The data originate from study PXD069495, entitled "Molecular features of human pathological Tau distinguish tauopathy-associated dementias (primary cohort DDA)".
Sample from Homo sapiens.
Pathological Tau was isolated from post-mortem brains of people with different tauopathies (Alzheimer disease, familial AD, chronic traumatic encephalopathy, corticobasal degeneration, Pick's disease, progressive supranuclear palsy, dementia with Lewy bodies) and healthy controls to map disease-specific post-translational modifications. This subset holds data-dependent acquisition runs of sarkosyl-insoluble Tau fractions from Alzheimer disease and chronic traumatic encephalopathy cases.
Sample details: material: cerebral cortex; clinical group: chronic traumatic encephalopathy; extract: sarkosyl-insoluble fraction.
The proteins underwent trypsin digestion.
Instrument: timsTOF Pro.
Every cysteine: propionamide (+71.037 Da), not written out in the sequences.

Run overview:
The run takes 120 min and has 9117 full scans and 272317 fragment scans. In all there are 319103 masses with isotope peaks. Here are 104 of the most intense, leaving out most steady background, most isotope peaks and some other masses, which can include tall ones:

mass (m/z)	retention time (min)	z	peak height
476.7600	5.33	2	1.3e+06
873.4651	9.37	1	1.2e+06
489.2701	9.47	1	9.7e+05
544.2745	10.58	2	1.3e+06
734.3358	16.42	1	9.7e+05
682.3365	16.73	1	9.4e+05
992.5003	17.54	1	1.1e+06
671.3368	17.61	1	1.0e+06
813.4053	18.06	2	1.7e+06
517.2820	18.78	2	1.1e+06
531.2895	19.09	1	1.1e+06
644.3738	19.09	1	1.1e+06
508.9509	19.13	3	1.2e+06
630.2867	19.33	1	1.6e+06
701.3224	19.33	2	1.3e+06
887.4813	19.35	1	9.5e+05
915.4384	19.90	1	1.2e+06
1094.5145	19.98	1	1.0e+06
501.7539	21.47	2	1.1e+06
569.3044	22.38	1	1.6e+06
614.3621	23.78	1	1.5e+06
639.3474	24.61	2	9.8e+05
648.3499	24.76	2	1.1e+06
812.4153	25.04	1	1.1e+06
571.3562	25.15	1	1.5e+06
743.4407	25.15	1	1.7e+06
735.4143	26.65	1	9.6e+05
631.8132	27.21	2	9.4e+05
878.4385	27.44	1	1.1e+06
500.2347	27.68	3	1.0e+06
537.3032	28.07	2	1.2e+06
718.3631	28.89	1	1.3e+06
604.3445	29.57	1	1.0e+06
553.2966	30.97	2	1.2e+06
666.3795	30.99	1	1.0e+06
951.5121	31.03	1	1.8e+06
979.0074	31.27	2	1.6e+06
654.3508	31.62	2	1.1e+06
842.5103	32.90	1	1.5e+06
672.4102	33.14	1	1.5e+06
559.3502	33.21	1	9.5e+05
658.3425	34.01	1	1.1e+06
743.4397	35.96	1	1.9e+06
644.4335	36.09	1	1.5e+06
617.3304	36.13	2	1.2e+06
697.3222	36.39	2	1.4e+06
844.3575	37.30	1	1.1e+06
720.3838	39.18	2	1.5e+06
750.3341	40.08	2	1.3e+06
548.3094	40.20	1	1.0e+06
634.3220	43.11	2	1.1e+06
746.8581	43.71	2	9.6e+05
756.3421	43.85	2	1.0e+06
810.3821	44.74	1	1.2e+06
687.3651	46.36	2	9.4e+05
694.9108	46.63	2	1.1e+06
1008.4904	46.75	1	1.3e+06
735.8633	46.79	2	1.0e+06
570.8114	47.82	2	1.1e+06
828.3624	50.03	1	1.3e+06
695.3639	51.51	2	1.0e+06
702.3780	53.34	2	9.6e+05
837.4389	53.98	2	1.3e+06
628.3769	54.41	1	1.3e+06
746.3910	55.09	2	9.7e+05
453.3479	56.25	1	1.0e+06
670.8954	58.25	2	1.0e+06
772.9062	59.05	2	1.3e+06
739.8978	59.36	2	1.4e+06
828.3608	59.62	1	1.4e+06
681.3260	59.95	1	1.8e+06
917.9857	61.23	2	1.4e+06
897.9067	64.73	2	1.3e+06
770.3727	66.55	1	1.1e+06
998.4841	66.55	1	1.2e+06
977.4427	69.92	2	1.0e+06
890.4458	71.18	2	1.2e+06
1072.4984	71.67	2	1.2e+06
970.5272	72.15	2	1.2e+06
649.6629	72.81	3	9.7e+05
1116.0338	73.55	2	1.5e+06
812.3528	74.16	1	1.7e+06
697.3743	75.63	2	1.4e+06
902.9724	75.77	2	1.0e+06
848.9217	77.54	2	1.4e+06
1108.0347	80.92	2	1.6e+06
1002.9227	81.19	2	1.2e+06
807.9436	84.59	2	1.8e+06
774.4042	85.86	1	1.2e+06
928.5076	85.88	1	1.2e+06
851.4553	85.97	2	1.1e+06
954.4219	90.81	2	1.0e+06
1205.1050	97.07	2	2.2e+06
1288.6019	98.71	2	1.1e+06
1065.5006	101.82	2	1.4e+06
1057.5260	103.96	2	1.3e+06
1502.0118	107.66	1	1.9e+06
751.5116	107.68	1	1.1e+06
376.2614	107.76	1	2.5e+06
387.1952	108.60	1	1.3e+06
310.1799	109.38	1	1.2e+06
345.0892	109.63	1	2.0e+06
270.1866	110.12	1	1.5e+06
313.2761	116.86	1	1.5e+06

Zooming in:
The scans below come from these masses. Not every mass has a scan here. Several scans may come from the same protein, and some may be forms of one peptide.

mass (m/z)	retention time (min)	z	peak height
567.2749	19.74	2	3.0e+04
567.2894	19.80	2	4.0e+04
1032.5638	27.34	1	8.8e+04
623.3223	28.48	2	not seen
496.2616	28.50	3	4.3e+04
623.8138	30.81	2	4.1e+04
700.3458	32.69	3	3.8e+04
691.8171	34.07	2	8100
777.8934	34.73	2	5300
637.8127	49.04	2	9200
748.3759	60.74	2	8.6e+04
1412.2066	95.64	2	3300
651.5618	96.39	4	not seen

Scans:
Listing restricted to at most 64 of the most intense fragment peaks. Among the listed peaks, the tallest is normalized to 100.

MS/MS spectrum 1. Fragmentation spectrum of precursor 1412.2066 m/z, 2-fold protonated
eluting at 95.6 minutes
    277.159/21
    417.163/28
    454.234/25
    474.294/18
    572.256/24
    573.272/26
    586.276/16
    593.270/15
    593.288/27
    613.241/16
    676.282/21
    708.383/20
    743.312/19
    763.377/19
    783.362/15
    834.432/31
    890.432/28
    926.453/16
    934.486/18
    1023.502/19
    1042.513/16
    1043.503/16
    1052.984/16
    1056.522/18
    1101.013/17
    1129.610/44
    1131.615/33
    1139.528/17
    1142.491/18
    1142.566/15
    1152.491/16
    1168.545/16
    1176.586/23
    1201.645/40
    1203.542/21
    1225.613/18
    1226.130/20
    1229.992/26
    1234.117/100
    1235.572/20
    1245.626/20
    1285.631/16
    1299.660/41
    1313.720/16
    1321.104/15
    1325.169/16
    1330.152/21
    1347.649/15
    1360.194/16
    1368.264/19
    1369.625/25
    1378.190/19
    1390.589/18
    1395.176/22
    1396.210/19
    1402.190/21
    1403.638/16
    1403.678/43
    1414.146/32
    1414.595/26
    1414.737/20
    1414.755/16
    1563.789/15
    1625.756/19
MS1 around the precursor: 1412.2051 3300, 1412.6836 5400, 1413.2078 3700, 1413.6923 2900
Call: NLEPCDNTPIIDNIAPVVAGISTEEK, probable, 90%
Source protein: Kinesin heavy chain isoform 5C (KIF5C, O60282)
Fragment ions: 593.270 [y5], 763.377 [y7], 834.432 [y8], 1129.610 [y11], 1313.720 [y13], 1234.117 [y23++], 454.234 [b4], 743.312 [b6], 1168.545 [b10], 1176.586 [y22-H2O++], 1225.613 [y23-NH3++], 1403.678 [p-NH3++]

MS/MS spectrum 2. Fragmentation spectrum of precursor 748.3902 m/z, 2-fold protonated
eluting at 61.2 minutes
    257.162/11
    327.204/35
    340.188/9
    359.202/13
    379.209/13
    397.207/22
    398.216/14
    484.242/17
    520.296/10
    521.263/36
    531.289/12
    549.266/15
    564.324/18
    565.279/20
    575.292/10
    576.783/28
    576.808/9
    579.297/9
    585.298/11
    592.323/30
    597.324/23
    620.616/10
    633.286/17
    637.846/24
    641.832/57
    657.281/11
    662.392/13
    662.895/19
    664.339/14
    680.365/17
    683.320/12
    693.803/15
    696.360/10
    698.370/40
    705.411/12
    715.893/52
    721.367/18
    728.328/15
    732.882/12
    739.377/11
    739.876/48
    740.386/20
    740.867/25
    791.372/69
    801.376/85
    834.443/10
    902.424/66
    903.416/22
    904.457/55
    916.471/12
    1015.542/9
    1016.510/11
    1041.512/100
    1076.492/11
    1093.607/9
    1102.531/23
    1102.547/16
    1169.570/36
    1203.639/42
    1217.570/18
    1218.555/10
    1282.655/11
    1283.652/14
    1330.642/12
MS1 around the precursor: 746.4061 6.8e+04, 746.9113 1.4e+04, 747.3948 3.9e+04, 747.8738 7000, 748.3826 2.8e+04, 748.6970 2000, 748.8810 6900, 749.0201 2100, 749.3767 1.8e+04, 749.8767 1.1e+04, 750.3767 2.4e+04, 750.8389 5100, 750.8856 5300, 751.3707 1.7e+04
Call: NVIQHLEMELNR, confident, 99%
Source protein: Kinesin heavy chain isoform 5C (KIF5C, O60282)
Fragment ions: 531.289 [y4], 791.372 [y6], 904.457 [y7], 1041.512 [y8], 521.263 [y8++], 1169.570 [y9], 585.298 [y9++], 1282.655 [y10], 641.832 [y10++], 327.204 [b3], 592.323 [b5], 705.411 [b6], 834.443 [b7], 576.783 [y9-NH3++], 575.292 [b5-NH3], 564.324 [a5], 739.377 [p-H2O++], 739.876 [p-NH3++], 379.209 [IQH internal], 1283.652 [y10 isotope]

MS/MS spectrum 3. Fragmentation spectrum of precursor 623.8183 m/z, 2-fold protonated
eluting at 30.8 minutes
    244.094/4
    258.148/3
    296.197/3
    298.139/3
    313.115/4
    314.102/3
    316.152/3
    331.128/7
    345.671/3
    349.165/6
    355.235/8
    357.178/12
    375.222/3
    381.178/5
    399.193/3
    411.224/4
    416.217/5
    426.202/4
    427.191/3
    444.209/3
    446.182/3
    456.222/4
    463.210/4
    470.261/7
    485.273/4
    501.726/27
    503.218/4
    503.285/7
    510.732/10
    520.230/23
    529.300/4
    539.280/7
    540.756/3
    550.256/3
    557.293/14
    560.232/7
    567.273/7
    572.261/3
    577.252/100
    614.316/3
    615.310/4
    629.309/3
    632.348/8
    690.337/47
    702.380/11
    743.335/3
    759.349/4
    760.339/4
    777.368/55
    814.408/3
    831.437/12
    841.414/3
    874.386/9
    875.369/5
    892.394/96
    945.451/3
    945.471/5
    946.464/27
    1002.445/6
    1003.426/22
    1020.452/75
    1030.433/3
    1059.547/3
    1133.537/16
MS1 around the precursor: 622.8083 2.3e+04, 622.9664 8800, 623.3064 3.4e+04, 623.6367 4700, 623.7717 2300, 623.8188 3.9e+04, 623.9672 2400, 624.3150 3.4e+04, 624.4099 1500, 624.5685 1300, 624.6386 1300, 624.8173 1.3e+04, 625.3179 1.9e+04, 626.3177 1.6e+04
Call: ILQDSLGGNCR, confident, 99%
Source protein: Kinesin heavy chain isoform 5C (KIF5C, O60282) (or a close relative)
Fragment ions: 349.165 [y2], 463.210 [y3], 520.230 [y4], 577.252 [y5], 690.337 [y6], 345.671 [y6++], 777.368 [y7], 892.394 [y8], 1020.452 [y9], 510.732 [y9++], 1133.537 [y10], 567.273 [y10++], 355.235 [b3], 470.261 [b4], 557.293 [b5], 446.182 [y3-NH3], 760.339 [y7-NH3], 874.386 [y8-H2O], 875.369 [y8-NH3], 1002.445 [y9-H2O], 1003.426 [y9-NH3], 501.726 [y9-H2O++], 539.280 [b5-H2O], 529.300 [a5], 244.094 [QD internal], 298.139 [DSL-H2O internal], 313.115 [QDS-H2O internal], 316.152 [DSL internal], 331.128 [QDS internal], 357.178 [LQD internal], 444.209 [LQDS internal]
Apparently also in the isolation window: DALDQAQQVEK (2+), giving 375.222 [y3], 503.285 [y4], 702.380 [y6], 945.471 [y8]

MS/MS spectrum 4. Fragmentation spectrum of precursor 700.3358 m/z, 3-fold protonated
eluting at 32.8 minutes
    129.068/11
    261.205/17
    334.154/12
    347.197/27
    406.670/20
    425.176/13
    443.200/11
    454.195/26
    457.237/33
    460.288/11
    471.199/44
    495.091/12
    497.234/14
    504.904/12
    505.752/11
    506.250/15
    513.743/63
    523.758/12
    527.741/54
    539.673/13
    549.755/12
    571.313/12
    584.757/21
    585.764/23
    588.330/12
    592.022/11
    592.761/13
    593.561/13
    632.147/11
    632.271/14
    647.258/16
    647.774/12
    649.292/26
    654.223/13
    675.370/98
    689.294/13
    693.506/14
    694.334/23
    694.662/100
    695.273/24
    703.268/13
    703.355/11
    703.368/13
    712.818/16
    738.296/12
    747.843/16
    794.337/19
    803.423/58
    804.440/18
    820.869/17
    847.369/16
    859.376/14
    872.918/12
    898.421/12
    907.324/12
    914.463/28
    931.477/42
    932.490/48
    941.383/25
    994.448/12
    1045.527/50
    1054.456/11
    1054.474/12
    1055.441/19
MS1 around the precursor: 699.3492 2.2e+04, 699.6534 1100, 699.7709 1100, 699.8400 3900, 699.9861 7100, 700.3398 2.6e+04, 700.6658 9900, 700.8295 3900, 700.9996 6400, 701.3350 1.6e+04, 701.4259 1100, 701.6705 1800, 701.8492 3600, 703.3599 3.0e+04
Call: QLDDKD[Dehydrated]DEINQQSQLAEK, unlikely, 20% or QLDDKDD[Dehydrated]EINQQSQLAEK, unlikely, 20% or QLD[Dehydrated]DKDDEINQQSQLAEK, unlikely, 20% or QLDD[Dehydrated]KDDEINQQSQLAEK, unlikely, 20%
Source protein: Kinesin heavy chain isoform 5C (KIF5C, O60282)
Fragment ions (best match): 347.197 [y3], 588.330 [y5], 675.370 [y6], 803.423 [y7], 931.477 [y8], 1045.527 [y9], 406.670 [b7++], 941.383 [b8], 471.199 [b8++], 1054.474 [b9], 527.741 [b9++], 584.757 [b10++], 712.818 [b12++], 571.313 [y5-NH3], 914.463 [y8-NH3], 457.237 [y8-H2O++], 454.195 [b4-H2O], 794.337 [b7-H2O], 694.334 [p-H2O+++], 694.662 [p-NH3+++]

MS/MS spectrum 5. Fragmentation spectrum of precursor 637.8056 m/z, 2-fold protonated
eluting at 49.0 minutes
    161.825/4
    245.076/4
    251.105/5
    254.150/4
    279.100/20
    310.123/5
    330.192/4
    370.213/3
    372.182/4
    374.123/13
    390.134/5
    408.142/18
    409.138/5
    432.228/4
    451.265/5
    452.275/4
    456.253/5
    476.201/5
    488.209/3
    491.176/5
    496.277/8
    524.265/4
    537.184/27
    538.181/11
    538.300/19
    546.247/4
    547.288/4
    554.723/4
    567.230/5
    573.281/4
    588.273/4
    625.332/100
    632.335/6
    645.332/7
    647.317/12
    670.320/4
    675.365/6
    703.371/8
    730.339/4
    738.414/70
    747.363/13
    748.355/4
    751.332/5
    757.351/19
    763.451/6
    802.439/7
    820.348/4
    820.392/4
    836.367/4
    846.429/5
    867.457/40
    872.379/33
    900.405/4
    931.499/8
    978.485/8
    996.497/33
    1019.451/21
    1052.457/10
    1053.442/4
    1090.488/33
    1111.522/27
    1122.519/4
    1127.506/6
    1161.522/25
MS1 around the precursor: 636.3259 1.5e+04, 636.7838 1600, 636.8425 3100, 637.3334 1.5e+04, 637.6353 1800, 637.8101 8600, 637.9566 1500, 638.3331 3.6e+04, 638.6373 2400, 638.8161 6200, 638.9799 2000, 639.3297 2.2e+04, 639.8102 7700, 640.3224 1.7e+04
Call: YDEEISSLYR, confident, 99%
Source protein: Kinesin heavy chain isoform 5C (KIF5C, O60282)
Fragment ions: 451.265 [y3], 538.300 [y4], 625.332 [y5], 738.414 [y6], 867.457 [y7], 996.497 [y8], 1111.522 [y9], 279.100 [b2], 408.142 [b3], 537.184 [b4], 978.485 [y8-H2O], 390.134 [b3-H2O], 251.105 [a2], 245.076 [DE internal], 374.123 [DEE internal]

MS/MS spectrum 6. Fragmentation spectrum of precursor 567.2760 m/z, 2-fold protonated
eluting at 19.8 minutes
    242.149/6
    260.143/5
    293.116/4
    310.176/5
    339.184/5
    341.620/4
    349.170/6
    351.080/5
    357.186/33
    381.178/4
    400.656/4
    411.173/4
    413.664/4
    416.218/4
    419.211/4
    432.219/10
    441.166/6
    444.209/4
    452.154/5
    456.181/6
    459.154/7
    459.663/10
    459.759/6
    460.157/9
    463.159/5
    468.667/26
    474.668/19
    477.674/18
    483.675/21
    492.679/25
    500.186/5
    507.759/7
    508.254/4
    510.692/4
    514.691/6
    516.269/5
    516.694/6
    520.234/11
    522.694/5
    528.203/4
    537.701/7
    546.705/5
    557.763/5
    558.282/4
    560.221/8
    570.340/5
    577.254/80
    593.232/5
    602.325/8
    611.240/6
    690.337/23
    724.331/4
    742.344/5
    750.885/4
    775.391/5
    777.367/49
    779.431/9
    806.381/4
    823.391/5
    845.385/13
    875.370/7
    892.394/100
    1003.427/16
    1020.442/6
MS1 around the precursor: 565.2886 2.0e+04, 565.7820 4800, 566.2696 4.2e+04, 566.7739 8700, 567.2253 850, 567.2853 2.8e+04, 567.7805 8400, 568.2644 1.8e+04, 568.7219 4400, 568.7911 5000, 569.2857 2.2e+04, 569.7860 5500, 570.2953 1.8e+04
Compared with scan 3, this peptide measures about 113.08 Da lighter. Recurring here: that scan's y2, y4, y5, y6, y7, y8 and y9. Shifted by that mass: that scan's b3 to 242.149 (b2 here), b5 to 444.209 (b4 here).
Call: LQDSLGGNCR, confident, 99%
Source protein: Kinesin heavy chain isoform 5C (KIF5C, O60282) (or a close relative)
Fragment ions: 349.170 [y2], 520.234 [y4], 577.254 [y5], 690.337 [y6], 777.367 [y7], 892.394 [y8], 1020.442 [y9], 242.149 [b2], 444.209 [b4], 560.221 [y5-NH3], 875.370 [y8-NH3], 1003.427 [y9-NH3]

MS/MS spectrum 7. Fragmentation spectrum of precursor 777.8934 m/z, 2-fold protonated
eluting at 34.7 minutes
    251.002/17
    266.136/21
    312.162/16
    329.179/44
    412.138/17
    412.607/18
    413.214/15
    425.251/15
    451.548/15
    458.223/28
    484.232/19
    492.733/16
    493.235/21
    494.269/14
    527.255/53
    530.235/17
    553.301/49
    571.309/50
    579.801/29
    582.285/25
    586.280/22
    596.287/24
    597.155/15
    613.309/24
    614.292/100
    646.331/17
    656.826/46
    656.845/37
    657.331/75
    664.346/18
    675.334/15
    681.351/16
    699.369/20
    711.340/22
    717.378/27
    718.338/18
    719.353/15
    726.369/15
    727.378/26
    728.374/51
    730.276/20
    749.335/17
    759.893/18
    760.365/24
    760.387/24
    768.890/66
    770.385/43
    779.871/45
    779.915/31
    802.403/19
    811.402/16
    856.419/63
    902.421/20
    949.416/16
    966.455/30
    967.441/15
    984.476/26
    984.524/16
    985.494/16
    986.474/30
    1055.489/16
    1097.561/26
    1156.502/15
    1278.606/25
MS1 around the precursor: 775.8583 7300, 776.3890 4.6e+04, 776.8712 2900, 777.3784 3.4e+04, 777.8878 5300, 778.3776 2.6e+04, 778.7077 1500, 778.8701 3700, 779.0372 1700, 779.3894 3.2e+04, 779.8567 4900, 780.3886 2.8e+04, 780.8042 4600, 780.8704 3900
Call: ELSQLQELSNHQ[Deamidated]K, likely, 75% or ELSQLQELSN[Deamidated]HQK, unlikely, 5%
Source protein: Kinesin heavy chain isoform 5C (KIF5C, O60282), if the peptide is right
Fragment ions (best match): 413.214 [y3], 527.255 [y4], 614.292 [y5], 727.378 [y6], 856.419 [y7], 984.476 [y8], 492.733 [y8++], 1097.561 [y9], 613.309 [y10++], 656.826 [y11++], 458.223 [b4], 571.309 [b5], 699.369 [b6], 596.287 [y5-H2O], 966.455 [y8-H2O], 967.441 [y8-NH3], 484.232 [y8-NH3++], 312.162 [b3-H2O], 553.301 [b5-H2O], 681.351 [b6-H2O], 768.890 [p-H2O++]

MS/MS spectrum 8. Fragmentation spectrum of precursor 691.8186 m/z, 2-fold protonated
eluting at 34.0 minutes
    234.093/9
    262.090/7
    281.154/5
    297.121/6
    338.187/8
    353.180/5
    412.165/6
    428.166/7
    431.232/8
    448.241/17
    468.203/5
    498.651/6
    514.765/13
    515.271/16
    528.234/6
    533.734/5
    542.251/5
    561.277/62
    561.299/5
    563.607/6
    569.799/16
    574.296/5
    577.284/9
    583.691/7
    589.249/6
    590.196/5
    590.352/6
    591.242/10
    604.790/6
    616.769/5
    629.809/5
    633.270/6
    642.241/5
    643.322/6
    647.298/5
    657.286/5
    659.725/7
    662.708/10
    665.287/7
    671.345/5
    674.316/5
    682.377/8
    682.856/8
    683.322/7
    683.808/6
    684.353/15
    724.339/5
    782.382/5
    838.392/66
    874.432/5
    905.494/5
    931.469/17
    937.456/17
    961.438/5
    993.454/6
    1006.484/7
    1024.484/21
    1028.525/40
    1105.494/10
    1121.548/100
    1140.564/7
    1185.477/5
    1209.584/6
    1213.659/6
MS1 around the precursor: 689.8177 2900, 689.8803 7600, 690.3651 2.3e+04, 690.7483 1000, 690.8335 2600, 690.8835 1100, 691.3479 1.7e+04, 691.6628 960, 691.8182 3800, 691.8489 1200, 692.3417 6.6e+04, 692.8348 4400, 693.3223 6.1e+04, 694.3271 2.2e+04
Call: CSPSVFNEAETK, confident, 99%
Source protein: Kinesin heavy chain isoform 5C (KIF5C, O60282)
Fragment ions: 448.241 [y4], 577.284 [y5], 838.392 [y7], 937.456 [y8], 1024.484 [y9], 1121.548 [y10], 561.277 [y10++], 604.790 [y11++], 262.090 [b2], 1006.484 [y9-H2O], 428.166 [b4-H2O], 234.093 [a2], 431.232 [PSVF internal], 674.316 [PSVFNE internal]

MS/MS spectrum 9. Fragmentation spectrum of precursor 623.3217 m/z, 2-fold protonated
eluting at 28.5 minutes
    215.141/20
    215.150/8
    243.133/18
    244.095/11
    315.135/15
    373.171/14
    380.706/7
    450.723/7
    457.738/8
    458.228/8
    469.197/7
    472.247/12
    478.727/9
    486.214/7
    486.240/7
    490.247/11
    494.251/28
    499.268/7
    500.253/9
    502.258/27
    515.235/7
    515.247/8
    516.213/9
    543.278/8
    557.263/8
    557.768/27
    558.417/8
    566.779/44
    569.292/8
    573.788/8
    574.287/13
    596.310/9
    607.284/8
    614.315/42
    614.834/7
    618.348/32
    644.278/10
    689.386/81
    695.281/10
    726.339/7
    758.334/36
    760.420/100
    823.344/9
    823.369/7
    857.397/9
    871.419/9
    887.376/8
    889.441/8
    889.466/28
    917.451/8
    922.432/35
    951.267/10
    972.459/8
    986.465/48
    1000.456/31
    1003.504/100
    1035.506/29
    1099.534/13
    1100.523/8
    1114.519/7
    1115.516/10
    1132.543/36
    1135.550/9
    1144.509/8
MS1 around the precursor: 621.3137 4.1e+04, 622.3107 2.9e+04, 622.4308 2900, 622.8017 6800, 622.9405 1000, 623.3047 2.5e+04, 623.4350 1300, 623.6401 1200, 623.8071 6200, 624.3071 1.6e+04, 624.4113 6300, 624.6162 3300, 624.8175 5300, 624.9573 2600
Call: IENEAAKDEVK, confident, 99%
Source protein: Kinesin heavy chain isoform 5C (KIF5C, O60282)
Fragment ions: 490.247 [y4], 618.348 [y5], 689.386 [y6], 760.420 [y7], 380.706 [y7++], 889.466 [y8], 1003.504 [y9], 502.258 [y9++], 1132.543 [y10], 566.779 [y10++], 243.133 [b2], 486.214 [b4], 557.263 [b5], 871.419 [b8], 1000.456 [b9], 1099.534 [b10], 472.247 [y4-H2O], 986.465 [y9-NH3], 1114.519 [y10-H2O], 1115.516 [y10-NH3], 557.768 [y10-H2O++], 469.197 [b4-NH3], 215.141 [a2], 458.228 [a4], 972.459 [a9], 614.315 [p-H2O++], 244.095 [EN internal], 373.171 [KDE internal]

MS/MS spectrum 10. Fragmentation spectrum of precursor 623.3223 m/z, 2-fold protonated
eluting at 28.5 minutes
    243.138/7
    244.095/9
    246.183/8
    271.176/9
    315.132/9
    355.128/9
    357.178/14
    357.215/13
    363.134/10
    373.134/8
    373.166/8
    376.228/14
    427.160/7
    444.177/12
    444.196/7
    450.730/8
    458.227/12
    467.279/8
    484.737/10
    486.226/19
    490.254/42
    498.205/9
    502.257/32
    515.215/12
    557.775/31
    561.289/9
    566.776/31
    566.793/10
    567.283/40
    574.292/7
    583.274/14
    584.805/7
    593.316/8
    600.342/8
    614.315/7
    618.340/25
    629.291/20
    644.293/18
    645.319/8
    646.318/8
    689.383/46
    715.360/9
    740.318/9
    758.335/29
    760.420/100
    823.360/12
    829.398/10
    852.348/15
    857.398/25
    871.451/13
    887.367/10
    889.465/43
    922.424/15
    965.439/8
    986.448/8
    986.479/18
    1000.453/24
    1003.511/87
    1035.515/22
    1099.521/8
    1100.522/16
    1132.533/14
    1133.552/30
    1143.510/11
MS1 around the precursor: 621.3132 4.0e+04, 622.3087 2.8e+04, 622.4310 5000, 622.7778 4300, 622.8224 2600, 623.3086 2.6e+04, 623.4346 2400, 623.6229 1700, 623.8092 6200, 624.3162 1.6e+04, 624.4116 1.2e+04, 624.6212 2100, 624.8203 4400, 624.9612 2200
The same precursor as scan 9 and at about the same time. Shared peaks include that scan's y5, y6, y7, y8, y9, y9++, y10 and y10++.
Call: IENEAAKDEVK, confident, 99%
Source protein: Kinesin heavy chain isoform 5C (KIF5C, O60282)
Fragment ions: 246.183 [y2], 490.254 [y4], 618.340 [y5], 689.383 [y6], 760.420 [y7], 889.465 [y8], 1003.511 [y9], 502.257 [y9++], 1132.533 [y10], 566.776 [y10++], 243.138 [b2], 357.178 [b3], 486.226 [b4], 1000.453 [b9], 1099.521 [b10], 357.215 [y3-H2O], 600.342 [y5-H2O], 871.451 [y8-H2O], 986.479 [y9-NH3], 557.775 [y10-H2O++], 458.227 [a4], 614.315 [p-H2O++], 244.095 [EN internal], 271.176 [AAK internal], 315.132 [NEA internal], 355.128 [ENE-H2O internal], 373.134 [ENE internal]

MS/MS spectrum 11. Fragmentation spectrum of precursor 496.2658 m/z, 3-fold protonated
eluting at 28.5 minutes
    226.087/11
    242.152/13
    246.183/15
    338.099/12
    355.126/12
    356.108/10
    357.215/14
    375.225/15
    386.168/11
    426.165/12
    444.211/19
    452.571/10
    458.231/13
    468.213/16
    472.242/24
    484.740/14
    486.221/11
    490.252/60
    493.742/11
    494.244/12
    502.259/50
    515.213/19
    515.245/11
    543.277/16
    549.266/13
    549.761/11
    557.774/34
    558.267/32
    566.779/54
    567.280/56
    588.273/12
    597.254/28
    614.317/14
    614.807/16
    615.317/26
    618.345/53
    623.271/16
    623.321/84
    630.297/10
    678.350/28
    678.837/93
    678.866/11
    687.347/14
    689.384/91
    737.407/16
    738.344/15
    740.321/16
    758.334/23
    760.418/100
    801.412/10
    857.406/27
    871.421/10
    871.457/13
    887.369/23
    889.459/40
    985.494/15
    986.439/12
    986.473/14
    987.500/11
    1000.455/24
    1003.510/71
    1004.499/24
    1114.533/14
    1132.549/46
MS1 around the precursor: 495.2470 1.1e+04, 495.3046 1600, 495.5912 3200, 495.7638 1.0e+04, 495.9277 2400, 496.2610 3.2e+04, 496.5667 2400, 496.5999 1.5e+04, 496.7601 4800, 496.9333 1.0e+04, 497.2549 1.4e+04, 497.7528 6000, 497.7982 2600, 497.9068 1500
Against scan 10, the neutral mass is about 241.15 Da heavier. Shared peaks include that scan's y5, y6, y7, y8, y9, y9++, y10 and y10++.
Call: LQIENEAAKDEVK, confident, 99%
Source protein: Kinesin heavy chain isoform 5C (KIF5C, O60282)
Fragment ions: 246.183 [y2], 375.225 [y3], 490.252 [y4], 618.345 [y5], 689.384 [y6], 760.418 [y7], 889.459 [y8], 1003.510 [y9], 502.259 [y9++], 1132.549 [y10], 566.779 [y10++], 623.321 [y11++], 687.347 [y12++], 242.152 [b2], 357.215 [y3-H2O], 472.242 [y4-H2O], 871.457 [y8-H2O], 985.494 [y9-H2O], 986.473 [y9-NH3], 493.742 [y9-NH3++], 1114.533 [y10-H2O], 557.774 [y10-H2O++], 558.267 [y10-NH3++], 614.317 [y11-H2O++], 614.807 [y11-NH3++], 678.350 [y12-H2O++], 678.837 [y12-NH3++], 386.168 [NEAA internal], 444.211 [AKDE internal], 486.221 [IENE internal], 494.244 [y9-NH3++ isotope], 567.280 [y10++ isotope]

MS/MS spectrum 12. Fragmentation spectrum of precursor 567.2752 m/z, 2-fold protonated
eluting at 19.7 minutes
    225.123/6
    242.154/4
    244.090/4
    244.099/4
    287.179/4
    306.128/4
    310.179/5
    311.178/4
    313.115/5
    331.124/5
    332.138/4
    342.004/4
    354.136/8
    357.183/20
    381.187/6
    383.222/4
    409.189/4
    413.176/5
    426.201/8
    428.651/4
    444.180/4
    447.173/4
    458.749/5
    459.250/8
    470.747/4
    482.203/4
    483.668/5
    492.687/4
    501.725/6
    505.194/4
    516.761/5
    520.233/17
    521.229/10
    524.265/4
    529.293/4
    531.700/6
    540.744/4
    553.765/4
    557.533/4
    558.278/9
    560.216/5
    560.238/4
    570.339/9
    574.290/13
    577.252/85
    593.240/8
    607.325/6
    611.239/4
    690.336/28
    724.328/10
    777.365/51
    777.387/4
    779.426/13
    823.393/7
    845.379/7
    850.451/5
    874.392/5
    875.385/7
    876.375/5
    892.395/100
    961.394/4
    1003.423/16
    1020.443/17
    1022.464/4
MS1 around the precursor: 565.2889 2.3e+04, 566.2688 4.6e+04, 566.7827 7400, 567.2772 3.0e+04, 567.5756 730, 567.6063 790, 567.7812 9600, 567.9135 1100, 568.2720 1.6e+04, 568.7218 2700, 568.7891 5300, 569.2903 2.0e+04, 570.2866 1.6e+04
The same precursor as scan 6 and at about the same time. Shared peaks include scan 6's b2, y4, y5, y6, y7, y8 and y9.
Call: LQDSLGGNCR, confident, 99%
Source protein: Kinesin heavy chain isoform 5C (KIF5C, O60282) (or a close relative)
Fragment ions: 520.233 [y4], 577.252 [y5], 690.336 [y6], 777.365 [y7], 892.395 [y8], 1020.443 [y9], 242.154 [b2], 357.183 [b3], 332.138 [y2-NH3], 560.216 [y5-NH3], 874.392 [y8-H2O], 1003.423 [y9-NH3], 501.725 [y9-H2O++], 225.123 [b2-NH3], 426.201 [b4-H2O], 313.115 [QDS-H2O internal], 331.124 [QDS internal]

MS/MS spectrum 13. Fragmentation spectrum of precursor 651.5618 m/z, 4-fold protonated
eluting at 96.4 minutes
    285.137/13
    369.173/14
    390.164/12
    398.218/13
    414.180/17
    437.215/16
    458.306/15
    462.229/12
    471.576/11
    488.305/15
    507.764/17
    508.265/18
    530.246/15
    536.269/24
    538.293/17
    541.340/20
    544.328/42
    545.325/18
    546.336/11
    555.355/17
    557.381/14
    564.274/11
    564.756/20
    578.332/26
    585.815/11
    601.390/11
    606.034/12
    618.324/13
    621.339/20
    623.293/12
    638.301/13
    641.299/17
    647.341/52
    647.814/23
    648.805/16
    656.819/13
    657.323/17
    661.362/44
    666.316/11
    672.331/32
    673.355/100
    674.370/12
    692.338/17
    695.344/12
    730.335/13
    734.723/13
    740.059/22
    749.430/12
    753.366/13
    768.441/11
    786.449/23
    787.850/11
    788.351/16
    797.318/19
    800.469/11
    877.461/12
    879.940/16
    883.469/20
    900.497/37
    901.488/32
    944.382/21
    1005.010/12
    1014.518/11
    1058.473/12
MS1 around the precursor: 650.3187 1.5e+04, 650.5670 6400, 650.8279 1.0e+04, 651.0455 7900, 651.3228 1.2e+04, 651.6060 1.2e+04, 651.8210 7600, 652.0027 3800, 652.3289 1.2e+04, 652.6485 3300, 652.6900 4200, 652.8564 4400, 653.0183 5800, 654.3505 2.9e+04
Call: IAHDIFDHIYSM[Oxidation]DENLEFHIK, probable, 90%
Source protein: Kinesin heavy chain isoform 5C (KIF5C, O60282)
Fragment ions: 544.328 [y4], 673.355 [y5], 786.449 [y6], 900.497 [y7], 623.293 [y20++++], 437.215 [b4], 656.819 [b11++], 730.335 [b12++], 787.850 [b13++], 768.441 [y6-H2O], 883.469 [y7-NH3], 564.274 [y9-NH3++], 647.814 [b11-H2O++], 398.218 [FHI internal], 414.180 [EFH internal], 657.323 [b11++ isotope], 788.351 [b13++ isotope]

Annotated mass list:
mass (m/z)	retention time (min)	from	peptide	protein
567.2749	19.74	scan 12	LQDSLGGNCR	KIF5C (or a close relative)
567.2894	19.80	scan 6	LQDSLGGNCR	KIF5C (or a close relative)
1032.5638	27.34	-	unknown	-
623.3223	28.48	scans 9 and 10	IENEAAKDEVK	KIF5C
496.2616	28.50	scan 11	LQIENEAAKDEVK	KIF5C
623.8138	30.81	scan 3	ILQDSLGGNCR	KIF5C (or a close relative)
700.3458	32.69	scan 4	QLDDKD[Dehydrated]DEINQQSQLAEK (site uncertain)	KIF5C
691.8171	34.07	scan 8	CSPSVFNEAETK	KIF5C
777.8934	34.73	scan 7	ELSQLQELSNHQ[Deamidated]K (uncertain)	KIF5C, if the peptide is right
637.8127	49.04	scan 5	YDEEISSLYR	KIF5C
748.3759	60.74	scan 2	NVIQHLEMELNR	KIF5C
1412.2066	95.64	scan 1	NLEPCDNTPIIDNIAPVVAGISTEEK	KIF5C
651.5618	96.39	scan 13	IAHDIFDHIYSM[Oxidation]DENLEFHIK	KIF5C

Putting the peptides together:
- Scans 1, 2, 3, 4, 5, 6, 8, 9, 10, 11, 12 and 13: 10 peptides of Kinesin heavy chain isoform 5C (KIF5C, O60282). These scans cover residues 112-132, 287-297, 304-315, 358-369, 389-414, 417-444 and 473-485 of its 957 residues. 2 of the peptides could also come from a close relative. Scan 7 may belong here too.